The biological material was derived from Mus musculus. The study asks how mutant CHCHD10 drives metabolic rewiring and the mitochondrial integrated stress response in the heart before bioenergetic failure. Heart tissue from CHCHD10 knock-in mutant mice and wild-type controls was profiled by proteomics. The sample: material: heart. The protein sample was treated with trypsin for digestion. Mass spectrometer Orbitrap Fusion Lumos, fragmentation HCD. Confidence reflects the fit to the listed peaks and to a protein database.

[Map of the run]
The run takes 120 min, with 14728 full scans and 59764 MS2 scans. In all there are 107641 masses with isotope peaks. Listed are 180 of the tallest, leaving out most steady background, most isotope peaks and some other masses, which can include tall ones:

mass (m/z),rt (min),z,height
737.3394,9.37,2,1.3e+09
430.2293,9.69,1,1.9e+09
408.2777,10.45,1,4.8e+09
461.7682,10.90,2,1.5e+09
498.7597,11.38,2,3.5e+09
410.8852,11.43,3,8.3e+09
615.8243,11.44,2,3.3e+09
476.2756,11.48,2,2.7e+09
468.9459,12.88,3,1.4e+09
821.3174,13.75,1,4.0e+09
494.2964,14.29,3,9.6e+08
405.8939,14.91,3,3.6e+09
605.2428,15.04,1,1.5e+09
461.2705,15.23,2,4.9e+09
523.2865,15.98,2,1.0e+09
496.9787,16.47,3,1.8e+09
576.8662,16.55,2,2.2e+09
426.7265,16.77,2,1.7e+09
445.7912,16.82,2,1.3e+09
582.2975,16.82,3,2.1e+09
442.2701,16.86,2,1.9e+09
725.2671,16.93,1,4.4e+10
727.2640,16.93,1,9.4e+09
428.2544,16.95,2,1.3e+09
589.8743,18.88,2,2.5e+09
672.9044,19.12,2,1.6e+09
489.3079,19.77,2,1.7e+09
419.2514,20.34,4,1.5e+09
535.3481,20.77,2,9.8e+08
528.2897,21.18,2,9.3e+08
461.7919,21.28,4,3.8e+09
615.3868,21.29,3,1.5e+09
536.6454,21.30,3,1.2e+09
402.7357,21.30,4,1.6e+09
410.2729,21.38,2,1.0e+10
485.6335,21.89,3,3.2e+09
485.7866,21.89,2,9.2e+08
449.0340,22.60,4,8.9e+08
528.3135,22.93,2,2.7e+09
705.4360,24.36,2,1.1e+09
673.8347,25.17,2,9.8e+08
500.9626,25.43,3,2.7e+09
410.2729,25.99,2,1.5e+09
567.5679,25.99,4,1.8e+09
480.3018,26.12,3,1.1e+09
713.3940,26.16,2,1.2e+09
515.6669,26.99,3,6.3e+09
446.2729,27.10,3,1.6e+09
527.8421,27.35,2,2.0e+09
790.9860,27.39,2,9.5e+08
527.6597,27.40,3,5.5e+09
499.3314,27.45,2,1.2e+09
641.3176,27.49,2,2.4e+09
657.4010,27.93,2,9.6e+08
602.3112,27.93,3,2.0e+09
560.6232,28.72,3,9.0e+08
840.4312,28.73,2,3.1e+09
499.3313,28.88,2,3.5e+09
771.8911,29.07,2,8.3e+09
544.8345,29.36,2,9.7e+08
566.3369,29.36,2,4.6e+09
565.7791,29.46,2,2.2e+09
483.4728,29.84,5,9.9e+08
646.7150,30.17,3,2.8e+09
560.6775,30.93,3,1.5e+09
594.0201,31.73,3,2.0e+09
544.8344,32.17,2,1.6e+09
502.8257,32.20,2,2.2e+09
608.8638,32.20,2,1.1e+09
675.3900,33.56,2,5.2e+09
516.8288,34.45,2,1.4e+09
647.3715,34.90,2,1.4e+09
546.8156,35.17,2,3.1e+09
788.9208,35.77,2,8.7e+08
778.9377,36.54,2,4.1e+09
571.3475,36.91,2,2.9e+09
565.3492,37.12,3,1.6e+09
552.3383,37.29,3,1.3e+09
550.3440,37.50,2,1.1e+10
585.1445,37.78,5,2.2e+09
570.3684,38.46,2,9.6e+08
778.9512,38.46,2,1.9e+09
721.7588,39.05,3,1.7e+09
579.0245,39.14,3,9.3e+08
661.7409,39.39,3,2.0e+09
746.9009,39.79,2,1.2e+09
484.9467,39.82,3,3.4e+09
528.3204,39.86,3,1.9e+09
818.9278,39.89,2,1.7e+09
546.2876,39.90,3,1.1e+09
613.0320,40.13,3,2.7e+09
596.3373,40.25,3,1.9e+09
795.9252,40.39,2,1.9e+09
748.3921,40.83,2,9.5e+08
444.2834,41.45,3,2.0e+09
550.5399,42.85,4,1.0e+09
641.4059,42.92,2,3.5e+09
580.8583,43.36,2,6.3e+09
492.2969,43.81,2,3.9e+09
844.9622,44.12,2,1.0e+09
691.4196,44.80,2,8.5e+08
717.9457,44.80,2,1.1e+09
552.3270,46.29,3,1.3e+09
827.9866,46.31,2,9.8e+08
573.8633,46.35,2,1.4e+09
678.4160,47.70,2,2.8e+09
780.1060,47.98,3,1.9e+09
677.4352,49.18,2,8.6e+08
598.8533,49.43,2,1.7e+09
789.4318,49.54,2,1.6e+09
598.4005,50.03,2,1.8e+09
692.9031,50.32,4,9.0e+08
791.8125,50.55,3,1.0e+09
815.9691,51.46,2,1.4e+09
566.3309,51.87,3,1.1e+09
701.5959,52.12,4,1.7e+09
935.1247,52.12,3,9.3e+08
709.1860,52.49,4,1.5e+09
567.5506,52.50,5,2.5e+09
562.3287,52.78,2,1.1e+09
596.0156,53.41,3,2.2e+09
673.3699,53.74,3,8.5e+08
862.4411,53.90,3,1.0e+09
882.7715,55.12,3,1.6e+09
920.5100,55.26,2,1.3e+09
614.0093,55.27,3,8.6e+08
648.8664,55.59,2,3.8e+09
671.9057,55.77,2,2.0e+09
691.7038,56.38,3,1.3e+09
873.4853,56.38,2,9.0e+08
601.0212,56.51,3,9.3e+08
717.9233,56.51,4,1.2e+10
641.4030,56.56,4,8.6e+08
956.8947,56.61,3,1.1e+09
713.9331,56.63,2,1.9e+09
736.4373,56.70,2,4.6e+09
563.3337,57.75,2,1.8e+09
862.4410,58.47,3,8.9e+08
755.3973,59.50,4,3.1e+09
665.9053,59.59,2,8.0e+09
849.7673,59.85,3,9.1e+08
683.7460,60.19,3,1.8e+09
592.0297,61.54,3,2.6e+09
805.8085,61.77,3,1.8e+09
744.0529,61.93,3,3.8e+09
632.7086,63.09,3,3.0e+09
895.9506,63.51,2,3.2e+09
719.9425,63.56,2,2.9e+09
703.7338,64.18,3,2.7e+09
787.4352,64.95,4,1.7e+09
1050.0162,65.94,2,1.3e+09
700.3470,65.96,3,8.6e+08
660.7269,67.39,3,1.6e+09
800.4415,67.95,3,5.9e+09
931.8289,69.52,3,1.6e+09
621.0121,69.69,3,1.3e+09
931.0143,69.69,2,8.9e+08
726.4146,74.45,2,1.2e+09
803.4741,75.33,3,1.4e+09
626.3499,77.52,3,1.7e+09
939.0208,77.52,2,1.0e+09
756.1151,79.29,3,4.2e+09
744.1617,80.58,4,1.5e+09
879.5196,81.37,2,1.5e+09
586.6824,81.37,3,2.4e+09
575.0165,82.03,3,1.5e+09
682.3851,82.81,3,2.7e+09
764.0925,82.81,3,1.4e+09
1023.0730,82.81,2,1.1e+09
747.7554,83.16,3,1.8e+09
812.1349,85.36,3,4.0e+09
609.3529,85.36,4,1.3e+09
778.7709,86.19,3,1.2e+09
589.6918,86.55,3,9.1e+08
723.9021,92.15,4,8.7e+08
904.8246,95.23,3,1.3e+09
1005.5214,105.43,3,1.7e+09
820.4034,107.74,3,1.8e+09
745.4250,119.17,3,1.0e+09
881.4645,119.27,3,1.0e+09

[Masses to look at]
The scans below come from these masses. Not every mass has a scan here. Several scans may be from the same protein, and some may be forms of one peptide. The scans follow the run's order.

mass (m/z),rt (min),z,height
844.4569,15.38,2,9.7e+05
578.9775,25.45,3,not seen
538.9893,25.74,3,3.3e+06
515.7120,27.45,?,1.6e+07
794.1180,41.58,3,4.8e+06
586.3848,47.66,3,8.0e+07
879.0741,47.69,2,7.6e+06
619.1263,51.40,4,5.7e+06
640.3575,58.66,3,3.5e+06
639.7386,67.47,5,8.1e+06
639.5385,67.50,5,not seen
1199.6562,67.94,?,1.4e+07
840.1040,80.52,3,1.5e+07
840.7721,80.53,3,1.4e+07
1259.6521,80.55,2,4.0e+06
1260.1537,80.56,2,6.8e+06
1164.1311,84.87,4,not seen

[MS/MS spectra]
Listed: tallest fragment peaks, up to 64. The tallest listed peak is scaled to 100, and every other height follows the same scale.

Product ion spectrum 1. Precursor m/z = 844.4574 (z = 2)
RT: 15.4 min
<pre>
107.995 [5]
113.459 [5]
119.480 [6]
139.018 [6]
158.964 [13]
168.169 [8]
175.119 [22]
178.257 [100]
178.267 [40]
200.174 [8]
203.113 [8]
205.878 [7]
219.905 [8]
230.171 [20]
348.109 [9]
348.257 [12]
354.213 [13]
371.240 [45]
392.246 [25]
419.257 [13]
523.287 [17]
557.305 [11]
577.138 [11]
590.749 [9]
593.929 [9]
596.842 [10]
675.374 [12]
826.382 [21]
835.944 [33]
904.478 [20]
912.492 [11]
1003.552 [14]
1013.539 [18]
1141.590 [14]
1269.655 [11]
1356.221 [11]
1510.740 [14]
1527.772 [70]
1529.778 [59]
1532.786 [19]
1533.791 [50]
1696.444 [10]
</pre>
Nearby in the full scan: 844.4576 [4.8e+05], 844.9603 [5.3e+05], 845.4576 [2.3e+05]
Call: (+304.21)-NQQTQVQGEPVR, 99%
From: Isoform 3 of Titin (Ttn, A2ASS6-3)
Ions assigned: y3 (371.240) | prec-NH3++ (835.944) | y1 (175.119) | b5 (904.478) | y9 (1013.539) | b6 (1003.552) | y10 (1141.590) | y3-NH3 (354.213) | b1 (419.257) | b3 (675.374) | y11 (1269.655) | y5 (557.305) | y8 (912.492)

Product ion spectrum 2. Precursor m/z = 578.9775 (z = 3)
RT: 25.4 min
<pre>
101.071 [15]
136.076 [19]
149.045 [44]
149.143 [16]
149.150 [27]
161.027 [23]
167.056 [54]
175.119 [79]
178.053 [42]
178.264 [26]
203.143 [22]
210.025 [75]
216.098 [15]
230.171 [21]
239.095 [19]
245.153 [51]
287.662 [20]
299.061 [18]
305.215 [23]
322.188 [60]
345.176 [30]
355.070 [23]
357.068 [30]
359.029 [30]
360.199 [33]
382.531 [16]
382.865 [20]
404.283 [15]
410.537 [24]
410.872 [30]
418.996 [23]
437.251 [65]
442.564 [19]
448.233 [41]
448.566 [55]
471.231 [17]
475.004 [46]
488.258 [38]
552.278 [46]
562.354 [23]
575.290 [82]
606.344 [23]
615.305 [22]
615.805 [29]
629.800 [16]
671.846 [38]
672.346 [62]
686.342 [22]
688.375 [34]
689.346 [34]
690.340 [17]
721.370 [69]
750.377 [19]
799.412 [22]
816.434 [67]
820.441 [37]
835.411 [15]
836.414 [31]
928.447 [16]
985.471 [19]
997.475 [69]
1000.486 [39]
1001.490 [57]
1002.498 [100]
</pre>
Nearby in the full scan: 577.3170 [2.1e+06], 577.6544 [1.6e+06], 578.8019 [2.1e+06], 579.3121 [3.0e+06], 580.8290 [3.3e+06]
Call: unknown

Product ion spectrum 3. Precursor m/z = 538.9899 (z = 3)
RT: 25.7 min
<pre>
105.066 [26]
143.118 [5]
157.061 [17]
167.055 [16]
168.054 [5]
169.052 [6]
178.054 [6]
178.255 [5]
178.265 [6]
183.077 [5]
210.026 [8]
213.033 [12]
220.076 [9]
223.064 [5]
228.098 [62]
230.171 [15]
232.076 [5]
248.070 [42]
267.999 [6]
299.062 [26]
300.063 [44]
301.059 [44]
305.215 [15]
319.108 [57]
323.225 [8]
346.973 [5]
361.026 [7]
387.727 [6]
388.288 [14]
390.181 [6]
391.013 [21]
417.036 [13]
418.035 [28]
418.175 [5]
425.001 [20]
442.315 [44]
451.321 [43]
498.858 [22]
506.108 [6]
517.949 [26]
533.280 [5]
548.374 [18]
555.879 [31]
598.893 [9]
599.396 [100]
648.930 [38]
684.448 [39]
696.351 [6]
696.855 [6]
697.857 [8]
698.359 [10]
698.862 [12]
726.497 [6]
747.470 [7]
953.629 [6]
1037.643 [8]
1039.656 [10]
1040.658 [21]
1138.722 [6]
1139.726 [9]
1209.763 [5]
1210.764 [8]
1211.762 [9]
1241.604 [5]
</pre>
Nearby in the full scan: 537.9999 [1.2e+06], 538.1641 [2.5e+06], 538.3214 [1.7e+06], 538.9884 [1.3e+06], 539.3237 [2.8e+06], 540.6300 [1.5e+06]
Call: SC(+57.02)AVSNLK(+304.21)K(+304.21), 99%
From: Mitochondrial 10-formyltetrahydrofolate dehydrogenase (Aldh1l2, Q8K009)
Ions assigned: y5++ (599.396) | b3 (319.108) | y2++ (442.315) | y1 (451.321) | b2 (248.070) | y7++ (684.448) | y6++ (648.930) | y4++ (555.879) | y3++ (498.858) | tag ion (305.215) | a2 (220.076) | int. SNLK(+304.21) (747.470) | a4 (390.181) | b4 (418.175)

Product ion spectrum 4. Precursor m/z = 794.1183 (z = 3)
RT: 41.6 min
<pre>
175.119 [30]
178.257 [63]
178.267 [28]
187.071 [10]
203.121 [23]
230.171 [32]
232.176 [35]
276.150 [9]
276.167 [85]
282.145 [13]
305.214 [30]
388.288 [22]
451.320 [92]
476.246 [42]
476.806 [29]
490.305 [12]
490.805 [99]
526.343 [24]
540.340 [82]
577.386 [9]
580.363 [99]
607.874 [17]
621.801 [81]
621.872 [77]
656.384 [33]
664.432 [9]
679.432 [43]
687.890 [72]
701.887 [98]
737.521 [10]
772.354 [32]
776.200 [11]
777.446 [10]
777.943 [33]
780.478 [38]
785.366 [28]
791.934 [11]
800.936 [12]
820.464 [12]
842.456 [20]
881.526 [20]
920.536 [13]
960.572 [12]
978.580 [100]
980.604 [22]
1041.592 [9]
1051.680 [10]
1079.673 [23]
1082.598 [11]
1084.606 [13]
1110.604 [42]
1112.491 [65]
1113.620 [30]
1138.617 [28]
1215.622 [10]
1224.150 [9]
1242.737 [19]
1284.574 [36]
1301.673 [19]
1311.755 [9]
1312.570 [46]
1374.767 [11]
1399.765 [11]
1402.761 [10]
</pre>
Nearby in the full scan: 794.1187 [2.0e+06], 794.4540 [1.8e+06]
Call: (+304.21)-K(+304.21)NEVYC(+57.02)PTTVEK(+304.21), 99%
From: Isoform 3 of Titin (Ttn, A2ASS6-3)
Ions assigned: y6 (978.580) | b3++ (490.805) | y2 (580.363) | b6++ (701.887) | y1 (451.320) | b4++ (540.340) | b5++ (621.872) | y3 (679.432) | y4 (780.478) | tag ion (305.214) | y7 (1138.617) | b4 (1079.673) | b3 (980.604) | y5 (881.526) | b9-H2O++ (842.456) | b5 (1242.737) | y8 (1301.673) | b8++ (800.936) | y6-H2O (960.572) | a6 (1374.767) | b8-H2O++ (791.934) | a4 (1051.680) | b1 (737.521) | b6 (1402.761)

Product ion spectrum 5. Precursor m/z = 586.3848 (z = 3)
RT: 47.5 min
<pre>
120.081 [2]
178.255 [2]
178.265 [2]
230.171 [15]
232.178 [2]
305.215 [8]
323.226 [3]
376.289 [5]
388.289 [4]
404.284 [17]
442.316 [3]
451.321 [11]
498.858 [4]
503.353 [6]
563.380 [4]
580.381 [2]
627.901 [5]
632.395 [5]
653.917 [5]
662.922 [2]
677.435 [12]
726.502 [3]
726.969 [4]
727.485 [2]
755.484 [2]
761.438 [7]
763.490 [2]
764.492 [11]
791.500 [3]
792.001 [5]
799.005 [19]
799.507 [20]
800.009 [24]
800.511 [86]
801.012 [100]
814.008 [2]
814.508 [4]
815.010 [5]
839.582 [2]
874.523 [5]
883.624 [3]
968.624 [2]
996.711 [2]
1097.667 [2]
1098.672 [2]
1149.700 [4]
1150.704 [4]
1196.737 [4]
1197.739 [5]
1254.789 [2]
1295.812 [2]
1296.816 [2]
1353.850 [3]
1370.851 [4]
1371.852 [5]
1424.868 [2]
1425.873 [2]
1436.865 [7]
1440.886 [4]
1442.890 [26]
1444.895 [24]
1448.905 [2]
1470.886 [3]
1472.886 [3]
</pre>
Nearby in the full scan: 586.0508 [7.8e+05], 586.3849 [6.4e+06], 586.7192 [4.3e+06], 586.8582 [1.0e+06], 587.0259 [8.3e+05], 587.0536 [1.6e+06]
Call: (+304.21)-VVEEIK(+304.21)K(+304.21), 98%
From: Mitochondrial 10-formyltetrahydrofolate dehydrogenase (Aldh1l2, Q8K009) (or a close relative)
Ions assigned: b1 (404.284) | y6++ (677.435) | y1 (451.321) | tag ion (305.215) | b4 (761.438) | b2 (503.353) | y5++ (627.901) | b3 (632.395) | a1 (376.289) | b6++ (653.917) | b5 (874.523) | y4++ (563.380) | y3++ (498.858) | y2 (883.624) | y2++ (442.316) | y5 (1254.789) | y3 (996.711) | prec-H2O+++ (580.381)

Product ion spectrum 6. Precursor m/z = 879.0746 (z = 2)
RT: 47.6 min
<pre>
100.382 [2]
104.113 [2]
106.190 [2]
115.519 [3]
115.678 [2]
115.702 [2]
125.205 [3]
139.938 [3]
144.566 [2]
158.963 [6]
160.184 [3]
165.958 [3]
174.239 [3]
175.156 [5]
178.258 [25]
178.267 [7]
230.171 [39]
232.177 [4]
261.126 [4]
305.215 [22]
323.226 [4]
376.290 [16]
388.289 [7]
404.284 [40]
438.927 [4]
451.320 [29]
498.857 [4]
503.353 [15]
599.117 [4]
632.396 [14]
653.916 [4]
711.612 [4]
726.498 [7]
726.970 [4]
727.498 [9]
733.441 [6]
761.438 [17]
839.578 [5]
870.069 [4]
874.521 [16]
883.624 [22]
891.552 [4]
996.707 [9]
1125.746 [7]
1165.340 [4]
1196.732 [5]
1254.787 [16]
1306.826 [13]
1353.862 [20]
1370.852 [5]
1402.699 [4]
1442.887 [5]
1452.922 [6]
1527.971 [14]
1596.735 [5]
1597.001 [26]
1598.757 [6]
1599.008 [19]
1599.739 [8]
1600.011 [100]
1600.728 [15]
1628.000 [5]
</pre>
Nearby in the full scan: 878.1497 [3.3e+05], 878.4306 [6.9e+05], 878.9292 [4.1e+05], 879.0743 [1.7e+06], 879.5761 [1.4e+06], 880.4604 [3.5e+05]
The same neutral mass as scan 5, at another charge and at about the same time. Recurring here: that scan's b3, b4, b5, b6++, y1, y2, y3 and y5.
Call: (+304.21)-VVEEIK(+304.21)K(+304.21), 98%
From: Mitochondrial 10-formyltetrahydrofolate dehydrogenase (Aldh1l2, Q8K009) (or a close relative)
Ions assigned: b1 (404.284) | y1 (451.320) | tag ion (305.215) | y2 (883.624) | y6 (1353.862) | b4 (761.438) | b5 (874.521) | y5 (1254.787) | a1 (376.290) | b2 (503.353) | b3 (632.396) | b6 (1306.826) | y3 (996.707) | y4 (1125.746) | a4 (733.441) | b6++ (653.916) | prec-H2O++ (870.069)

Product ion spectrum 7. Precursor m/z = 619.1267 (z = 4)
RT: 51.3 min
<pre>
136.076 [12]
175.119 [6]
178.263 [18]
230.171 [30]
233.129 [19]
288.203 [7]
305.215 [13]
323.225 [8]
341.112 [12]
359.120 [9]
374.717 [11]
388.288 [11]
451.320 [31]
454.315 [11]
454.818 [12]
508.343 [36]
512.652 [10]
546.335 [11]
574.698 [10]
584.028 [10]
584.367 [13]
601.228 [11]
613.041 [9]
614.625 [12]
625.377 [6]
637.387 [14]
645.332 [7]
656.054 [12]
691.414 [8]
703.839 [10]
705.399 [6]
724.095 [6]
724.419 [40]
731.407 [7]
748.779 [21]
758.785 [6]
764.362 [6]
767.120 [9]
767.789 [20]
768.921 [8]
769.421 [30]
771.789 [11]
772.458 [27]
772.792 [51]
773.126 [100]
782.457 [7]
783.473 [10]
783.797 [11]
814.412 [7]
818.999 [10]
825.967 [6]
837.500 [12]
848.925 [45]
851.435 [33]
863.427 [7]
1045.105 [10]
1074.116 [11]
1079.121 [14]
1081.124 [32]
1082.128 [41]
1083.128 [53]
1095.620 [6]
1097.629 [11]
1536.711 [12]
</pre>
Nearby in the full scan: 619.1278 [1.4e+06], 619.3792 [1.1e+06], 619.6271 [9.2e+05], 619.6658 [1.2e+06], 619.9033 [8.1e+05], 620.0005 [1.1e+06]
Call: (+304.21)-GRTELLK(+304.21)ETISEGK(+304.21), 99%
From: Myelin-oligodendrocyte glycoprotein (Mog, Q61885)
Ions assigned: y4 (724.419) | y2 (508.343) | y1 (451.320) | y3 (637.387) | tag ion (305.215) | b10+++ isotope (584.367) | b12+++ (656.054) | y5 (837.500) | prec-H2O++++ (614.625) | b9+++ (546.335) | b4++ (374.717) | b10+++ (584.028) | b8+++ (512.652) | b9++ (818.999) | b11+++ (613.041) | b4-NH3 (731.407)

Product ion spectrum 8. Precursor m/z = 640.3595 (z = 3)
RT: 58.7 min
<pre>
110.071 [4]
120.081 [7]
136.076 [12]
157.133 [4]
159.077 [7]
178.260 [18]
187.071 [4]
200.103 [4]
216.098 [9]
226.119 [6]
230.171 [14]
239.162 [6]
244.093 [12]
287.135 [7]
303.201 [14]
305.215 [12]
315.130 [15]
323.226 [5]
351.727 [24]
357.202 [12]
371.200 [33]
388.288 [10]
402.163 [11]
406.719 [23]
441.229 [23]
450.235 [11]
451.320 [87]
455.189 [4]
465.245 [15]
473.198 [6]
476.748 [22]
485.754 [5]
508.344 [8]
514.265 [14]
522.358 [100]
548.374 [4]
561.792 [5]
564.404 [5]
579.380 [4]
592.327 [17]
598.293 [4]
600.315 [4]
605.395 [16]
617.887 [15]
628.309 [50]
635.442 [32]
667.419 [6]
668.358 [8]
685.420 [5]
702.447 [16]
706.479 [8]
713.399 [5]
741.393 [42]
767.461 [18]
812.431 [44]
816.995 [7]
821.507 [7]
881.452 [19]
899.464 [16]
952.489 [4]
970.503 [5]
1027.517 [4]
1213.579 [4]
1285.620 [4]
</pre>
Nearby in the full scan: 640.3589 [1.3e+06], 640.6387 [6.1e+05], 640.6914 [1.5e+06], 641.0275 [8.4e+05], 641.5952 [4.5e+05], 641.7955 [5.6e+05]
Call: (+304.21)-C(+57.02)YIASAGADALAK(+304.21), 99%
From: Striatin (Strn, O55106)
Ions assigned: y2 (522.358) | y1 (451.320) | b2 (628.309) | b4 (812.431) | b3 (741.393) | y3 (635.442) | b5-H2O (881.452) | b5 (899.464) | b1 (465.245) | int. AGAD (315.130) | int. GAD (244.093) | imm Y (136.076) | tag ion (305.215) | int. SAG (216.098) | y4 (706.479) | y5 (821.507) | int. AS (159.077) | int. ASAG (287.135) | a3 (713.399) | b6 (970.503) | b7 (1027.517) | int. AD (187.071) | b9 (1213.579) | b6-H2O (952.489) | int. AGA (200.103) | a2 (600.315)

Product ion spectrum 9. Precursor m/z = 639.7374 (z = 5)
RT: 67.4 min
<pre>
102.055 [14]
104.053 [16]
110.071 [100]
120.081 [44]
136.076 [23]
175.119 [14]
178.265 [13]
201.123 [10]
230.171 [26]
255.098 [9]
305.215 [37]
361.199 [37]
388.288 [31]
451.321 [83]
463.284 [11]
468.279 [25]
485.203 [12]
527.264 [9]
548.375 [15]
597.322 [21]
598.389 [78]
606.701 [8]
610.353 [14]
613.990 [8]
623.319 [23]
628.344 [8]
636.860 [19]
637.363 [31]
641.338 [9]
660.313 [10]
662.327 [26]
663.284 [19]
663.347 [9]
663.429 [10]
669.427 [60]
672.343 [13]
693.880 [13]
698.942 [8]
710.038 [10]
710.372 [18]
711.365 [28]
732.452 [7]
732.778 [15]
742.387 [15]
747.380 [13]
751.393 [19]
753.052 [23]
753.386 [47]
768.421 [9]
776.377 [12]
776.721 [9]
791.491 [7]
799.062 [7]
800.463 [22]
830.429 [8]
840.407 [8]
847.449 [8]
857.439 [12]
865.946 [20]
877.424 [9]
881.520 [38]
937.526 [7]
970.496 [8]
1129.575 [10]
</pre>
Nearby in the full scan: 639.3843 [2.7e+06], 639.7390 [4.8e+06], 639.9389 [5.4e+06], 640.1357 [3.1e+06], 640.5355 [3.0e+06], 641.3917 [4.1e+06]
Call: (+304.21)-YENEK(+304.21)NN(+0.98)GTAHFLEHMAFK(+304.21) isolated at M+1, 90%
From: Mitochondrial-processing peptidase subunit beta (Pmpcb, Q9CXT8)
Ions assigned: imm H (110.071) | y1 (451.321) | y2 (598.389) | y3 (669.427) | b14+++ isotope (753.386) | imm F (120.081) | tag ion (305.215) | b5++ isotope (637.363) | b3 (711.365) | b1 (468.279) | b14+++ (753.052) | b11+++ (623.319) | imm Y (136.076) | y4 (800.463) | b2 (597.322) | b10++ (865.946) | b7++ (751.393) | b5++ (636.860) | b13+++ isotope (710.372) | imm M (104.053) | b7-H2O++ (742.387) | imm E (102.055) | b6++ (693.880) | b12+++ (672.343) | b10-NH3++ (857.439) | b13+++ (710.038) | int. HFLE (527.264) | b9++ (830.429) | b4 (840.407) | b5-NH3++ (628.344) | y5 (937.526)

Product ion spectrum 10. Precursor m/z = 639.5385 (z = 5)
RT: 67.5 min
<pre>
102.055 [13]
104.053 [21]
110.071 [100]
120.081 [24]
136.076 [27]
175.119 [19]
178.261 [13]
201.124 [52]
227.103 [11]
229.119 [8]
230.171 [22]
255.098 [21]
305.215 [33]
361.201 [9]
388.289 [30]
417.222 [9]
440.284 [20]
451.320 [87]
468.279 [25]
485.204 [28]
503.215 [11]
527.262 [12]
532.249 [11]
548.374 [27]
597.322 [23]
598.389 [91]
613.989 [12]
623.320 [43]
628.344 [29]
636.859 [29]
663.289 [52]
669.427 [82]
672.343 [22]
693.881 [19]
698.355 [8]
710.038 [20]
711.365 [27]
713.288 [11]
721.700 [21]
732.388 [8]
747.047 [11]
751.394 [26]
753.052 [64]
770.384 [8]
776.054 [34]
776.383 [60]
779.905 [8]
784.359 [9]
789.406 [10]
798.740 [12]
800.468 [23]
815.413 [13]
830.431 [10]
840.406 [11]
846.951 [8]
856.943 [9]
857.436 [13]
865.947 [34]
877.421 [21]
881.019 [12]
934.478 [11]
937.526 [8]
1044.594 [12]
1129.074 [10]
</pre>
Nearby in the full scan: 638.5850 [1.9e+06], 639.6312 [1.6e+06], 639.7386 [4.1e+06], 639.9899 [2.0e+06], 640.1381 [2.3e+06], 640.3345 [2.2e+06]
Call: (+304.21)-YENEK(+304.21)NN(+0.98)GTAHFLEHMAFK(+304.21), 98%
From: Mitochondrial-processing peptidase subunit beta (Pmpcb, Q9CXT8)
Ions assigned: imm H (110.071) | y2 (598.389) | y1 (451.320) | y3 (669.427) | b14+++ (753.052) | b11+++ (623.320) | b10++ (865.947) | tag ion (305.215) | b5-NH3++ (628.344) | b5++ (636.859) | imm Y (136.076) | b3 (711.365) | b7++ (751.394) | b1 (468.279) | imm F (120.081) | y4 (800.468) | b2 (597.322) | b12+++ (672.343) | imm M (104.053) | a1 (440.284) | b13+++ (710.038) | b6++ (693.881) | imm E (102.055) | b10-NH3++ (857.436) | b15+++ (798.740) | int. HFLE (527.262) | b4 (840.406) | b11++ (934.478) | b9++ (830.431) | b14++ (1129.074) | b10-H2O++ (856.943) | y5 (937.526) | y12++ (846.951) | y9++ (732.388) | b8++ (779.905)

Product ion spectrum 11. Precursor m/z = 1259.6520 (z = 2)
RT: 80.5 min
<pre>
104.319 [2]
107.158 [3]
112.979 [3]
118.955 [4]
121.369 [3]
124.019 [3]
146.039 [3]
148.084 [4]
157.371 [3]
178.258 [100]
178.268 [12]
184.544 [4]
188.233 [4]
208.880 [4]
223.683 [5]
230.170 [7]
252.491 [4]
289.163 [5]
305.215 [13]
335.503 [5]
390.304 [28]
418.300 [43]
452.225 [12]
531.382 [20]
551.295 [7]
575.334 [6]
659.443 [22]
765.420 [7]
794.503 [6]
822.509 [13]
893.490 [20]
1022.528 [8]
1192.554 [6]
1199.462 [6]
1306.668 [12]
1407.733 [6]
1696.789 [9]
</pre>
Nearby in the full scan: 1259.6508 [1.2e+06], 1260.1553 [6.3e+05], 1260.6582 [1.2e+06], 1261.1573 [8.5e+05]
Call: (+304.21)-LLQYC(+57.02)ETGVQEGATLVYGGR, 99%
From: Mitochondrial 10-formyltetrahydrofolate dehydrogenase (Aldh1l2, Q8K009)
Ions assigned: b1 (418.300) | a1 (390.304) | b3 (659.443) | y9 (893.490) | b2 (531.382) | b4 (822.509) | tag ion (305.215) | y4 (452.225) | y13 (1306.668) | y16 (1696.789) | y10 (1022.528) | y5 (551.295) | y7 (765.420) | y14 (1407.733) | y3 (289.163)

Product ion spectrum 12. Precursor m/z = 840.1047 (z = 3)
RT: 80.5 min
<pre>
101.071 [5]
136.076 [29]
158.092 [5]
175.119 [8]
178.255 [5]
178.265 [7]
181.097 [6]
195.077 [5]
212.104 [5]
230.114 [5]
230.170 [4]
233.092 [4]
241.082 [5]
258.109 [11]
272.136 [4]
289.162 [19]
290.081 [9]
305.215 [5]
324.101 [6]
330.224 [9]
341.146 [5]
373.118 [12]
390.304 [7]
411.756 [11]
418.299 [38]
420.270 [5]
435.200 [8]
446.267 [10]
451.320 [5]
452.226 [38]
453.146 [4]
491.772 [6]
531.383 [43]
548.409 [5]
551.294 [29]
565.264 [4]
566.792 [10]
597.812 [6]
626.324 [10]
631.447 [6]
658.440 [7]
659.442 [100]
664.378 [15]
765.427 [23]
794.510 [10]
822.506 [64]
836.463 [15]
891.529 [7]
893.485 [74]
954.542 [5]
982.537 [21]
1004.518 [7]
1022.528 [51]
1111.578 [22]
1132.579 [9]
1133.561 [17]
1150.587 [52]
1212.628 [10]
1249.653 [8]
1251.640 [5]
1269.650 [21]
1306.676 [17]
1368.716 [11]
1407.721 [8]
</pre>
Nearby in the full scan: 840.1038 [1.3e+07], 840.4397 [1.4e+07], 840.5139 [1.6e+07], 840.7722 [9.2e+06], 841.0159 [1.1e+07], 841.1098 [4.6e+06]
The same neutral mass as scan 11, at another charge and at about the same time. Shared peaks include scan 11's y3, y4, y5, y7, y9, y10, y13 and y14.
Call: (+304.21)-LLQYC(+57.02)ETGVQEGATLVYGGR, 99%
From: Mitochondrial 10-formyltetrahydrofolate dehydrogenase (Aldh1l2, Q8K009)
Ions assigned: b3 (659.442) | y9 (893.485) | b4 (822.506) | y11 (1150.587) | y10 (1022.528) | b2 (531.383) | b1 (418.299) | y4 (452.226) | y5 (551.294) | imm Y (136.076) | y7 (765.427) | b6 (1111.578) | b5 (982.537) | b8 (1269.650) | y3 (289.162) | y13 (1306.676) | y11-NH3 (1133.561) | y6 (664.378) | y8 (836.463) | int. QE (258.109) | b9 (1368.716) | b7 (1212.628) | a4 (794.510) | y11-H2O++ (566.792) | int. C(+57.02)E (290.081) | y11-H2O (1132.579) | y12 (1249.653) | y14 (1407.721) | y1 (175.119) | y4-NH3 (435.200) | a1 (390.304) | y10-H2O (1004.518) | int. YC(+57.02) (324.101) | a3 (631.447) | imm Q (101.071) | int. GAT (230.114) | b8-H2O (1251.640) | tag ion (305.215) | int. GAT-H2O (212.104) | a5 (954.542) | y1-NH3 (158.092) | int. YC(+57.02)E (453.146) | y3-NH3 (272.136)

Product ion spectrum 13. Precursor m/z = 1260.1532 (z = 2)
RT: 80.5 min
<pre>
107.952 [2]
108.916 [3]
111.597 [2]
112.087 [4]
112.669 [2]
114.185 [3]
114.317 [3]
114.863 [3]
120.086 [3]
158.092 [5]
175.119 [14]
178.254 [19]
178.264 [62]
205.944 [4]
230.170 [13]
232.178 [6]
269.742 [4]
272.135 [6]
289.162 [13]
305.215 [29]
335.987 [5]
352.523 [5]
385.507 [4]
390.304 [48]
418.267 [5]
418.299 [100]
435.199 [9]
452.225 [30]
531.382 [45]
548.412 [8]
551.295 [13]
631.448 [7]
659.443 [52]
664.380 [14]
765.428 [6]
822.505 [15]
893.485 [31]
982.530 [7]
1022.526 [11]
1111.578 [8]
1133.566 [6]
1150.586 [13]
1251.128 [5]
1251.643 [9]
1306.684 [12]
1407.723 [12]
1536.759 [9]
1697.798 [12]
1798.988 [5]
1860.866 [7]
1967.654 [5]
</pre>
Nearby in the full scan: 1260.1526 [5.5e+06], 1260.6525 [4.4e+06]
Call: (+304.21)-LLQYC(+57.02)ETGVQEGATLVYGGR isolated at M+1, 99%
From: Mitochondrial 10-formyltetrahydrofolate dehydrogenase (Aldh1l2, Q8K009)
Ions assigned: b1 (418.299) | b3 (659.443) | a1 (390.304) | b2 (531.382) | y9 (893.485) | y4 (452.225) | tag ion (305.215) | b4 (822.505) | y6 (664.380) | y1 (175.119) | y5 (551.295) | y11 (1150.586) | y3 (289.162) | y14 (1407.723) | y13 (1306.684) | y10 (1022.526) | y4-NH3 (435.199) | b8-H2O (1251.643) | y15 (1536.759) | b6 (1111.578) | b5 (982.530) | a3 (631.448) | y7 (765.428) | y11-NH3 (1133.566) | y3-NH3 (272.135) | prec-NH3++ (1251.128) | y1-NH3 (158.092) | imm R-NH3 (112.087)

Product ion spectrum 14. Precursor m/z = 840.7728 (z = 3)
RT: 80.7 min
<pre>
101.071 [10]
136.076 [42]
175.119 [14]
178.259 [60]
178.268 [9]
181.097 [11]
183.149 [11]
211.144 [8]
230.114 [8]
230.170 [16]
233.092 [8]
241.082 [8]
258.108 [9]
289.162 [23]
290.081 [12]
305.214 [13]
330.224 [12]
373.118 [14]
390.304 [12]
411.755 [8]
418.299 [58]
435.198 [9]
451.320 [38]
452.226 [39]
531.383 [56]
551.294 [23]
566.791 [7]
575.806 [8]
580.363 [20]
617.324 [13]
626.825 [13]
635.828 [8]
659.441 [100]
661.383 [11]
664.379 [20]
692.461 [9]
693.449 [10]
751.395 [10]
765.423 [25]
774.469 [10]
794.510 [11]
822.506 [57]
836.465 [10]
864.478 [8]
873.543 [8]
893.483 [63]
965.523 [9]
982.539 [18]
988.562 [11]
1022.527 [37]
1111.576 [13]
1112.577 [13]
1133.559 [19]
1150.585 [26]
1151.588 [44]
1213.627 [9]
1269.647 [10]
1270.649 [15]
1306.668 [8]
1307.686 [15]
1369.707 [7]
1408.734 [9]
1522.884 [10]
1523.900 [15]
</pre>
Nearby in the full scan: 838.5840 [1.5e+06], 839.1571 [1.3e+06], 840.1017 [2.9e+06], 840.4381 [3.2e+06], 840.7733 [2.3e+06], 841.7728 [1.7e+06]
Call: (+304.21)-LLQYC(+57.02)ETGVQEGATLVYGGR isolated at M+2, 99%
From: Mitochondrial 10-formyltetrahydrofolate dehydrogenase (Aldh1l2, Q8K009)
Ions assigned: b3 (659.441) | y9 (893.483) | b1 (418.299) | b4 (822.506) | b2 (531.383) | y11 isotope (1151.588) | imm Y (136.076) | y4 (452.226) | y10 (1022.527) | y11 (1150.585) | y7 (765.423) | y3 (289.162) | y5 (551.294) | y6 (664.379) | y11-NH3 (1133.559) | b5 (982.539) | b8 isotope (1270.649) | y1 (175.119) | b6 isotope (1112.577) | tag ion (305.214) | b6 (1111.576) | a1 (390.304) | int. C(+57.02)E (290.081) | a4 (794.510) | imm Q (101.071) | y8 (836.465) | b8 (1269.647) | int. QE (258.108) | y4-NH3 (435.198) | int. GAT (230.114) | y13 (1306.668) | y11-H2O++ (566.791)

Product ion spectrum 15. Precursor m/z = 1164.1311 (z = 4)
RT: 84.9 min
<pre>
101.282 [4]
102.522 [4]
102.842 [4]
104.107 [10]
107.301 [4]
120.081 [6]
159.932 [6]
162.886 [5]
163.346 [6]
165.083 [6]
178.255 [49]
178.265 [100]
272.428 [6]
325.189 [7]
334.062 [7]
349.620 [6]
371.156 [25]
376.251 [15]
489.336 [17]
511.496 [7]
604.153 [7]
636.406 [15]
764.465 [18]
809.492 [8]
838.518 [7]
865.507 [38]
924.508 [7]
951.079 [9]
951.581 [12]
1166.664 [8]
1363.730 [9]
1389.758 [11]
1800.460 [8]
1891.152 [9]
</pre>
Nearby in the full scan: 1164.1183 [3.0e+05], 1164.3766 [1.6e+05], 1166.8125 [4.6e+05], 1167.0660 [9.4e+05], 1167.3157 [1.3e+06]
Call: (+304.21)-ALFQTPSADVEEANVSETGASVENGDK(+304.21)TFISQLK(+304.21)R isolated at M+2, 40%; else (+304.21)-ALFQTPSADVEEANVSETGASVEN(+0.98)GDK(+304.21)TFISQLK(+304.21)R isolated at M+1, 15%
Either deamidation, or the instrument picked a heavier isotope.
From: Isoform 3 of Titin (Ttn, A2ASS6-3), if the peptide is right
Ions assigned for the leading candidate: b5 (865.507) | int. PSAD (371.156) | b4 (764.465) | b2 (489.336) | b3 (636.406) | b1 (376.251) | y11++ isotope (951.581) | y11++ (951.079) | imm F (120.081)

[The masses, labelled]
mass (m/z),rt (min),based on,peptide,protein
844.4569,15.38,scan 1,(+304.21)-NQQTQVQGEPVR,Ttn
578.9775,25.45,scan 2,not assigned,-
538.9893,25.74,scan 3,SC(+57.02)AVSNLK(+304.21)K(+304.21),Aldh1l2
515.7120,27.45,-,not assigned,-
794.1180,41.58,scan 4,(+304.21)-K(+304.21)NEVYC(+57.02)PTTVEK(+304.21),Ttn
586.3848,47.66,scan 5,(+304.21)-VVEEIK(+304.21)K(+304.21),Aldh1l2 (or a close relative)
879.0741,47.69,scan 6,(+304.21)-VVEEIK(+304.21)K(+304.21),Aldh1l2 (or a close relative)
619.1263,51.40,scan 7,(+304.21)-GRTELLK(+304.21)ETISEGK(+304.21),Mog
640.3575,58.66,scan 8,(+304.21)-C(+57.02)YIASAGADALAK(+304.21),Strn
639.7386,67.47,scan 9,(+304.21)-YENEK(+304.21)NN(+0.98)GTAHFLEHMAFK(+304.21) isolated at M+1,Pmpcb
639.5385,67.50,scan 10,(+304.21)-YENEK(+304.21)NN(+0.98)GTAHFLEHMAFK(+304.21),Pmpcb
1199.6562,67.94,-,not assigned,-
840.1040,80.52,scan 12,(+304.21)-LLQYC(+57.02)ETGVQEGATLVYGGR,Aldh1l2
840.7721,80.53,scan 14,(+304.21)-LLQYC(+57.02)ETGVQEGATLVYGGR isolated at M+2,Aldh1l2
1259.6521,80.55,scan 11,(+304.21)-LLQYC(+57.02)ETGVQEGATLVYGGR,Aldh1l2
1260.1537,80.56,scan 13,(+304.21)-LLQYC(+57.02)ETGVQEGATLVYGGR isolated at M+1,Aldh1l2
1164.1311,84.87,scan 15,(+304.21)-ALFQTPSADVEEANVSETGASVENGDK(+304.21)TFISQLK(+304.21)R isolated at M+2 (only a guess),"Ttn, if the peptide is right"

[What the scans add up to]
- Scans 1 and 4: 2 peptides of Isoform 3 of Titin (Ttn, A2ASS6-3). These scans cover residues 4228-4239 and 4277-4288 of its 5508 residues. Scan 15 may belong here too.
- Scans 3, 5, 6, 11, 12, 13 and 14: 3 peptides of Mitochondrial 10-formyltetrahydrofolate dehydrogenase (Aldh1l2, Q8K009). These scans cover residues 682-690, 748-754 and 779-798 of its 923 residues. 1 of the peptides could also come from a close relative.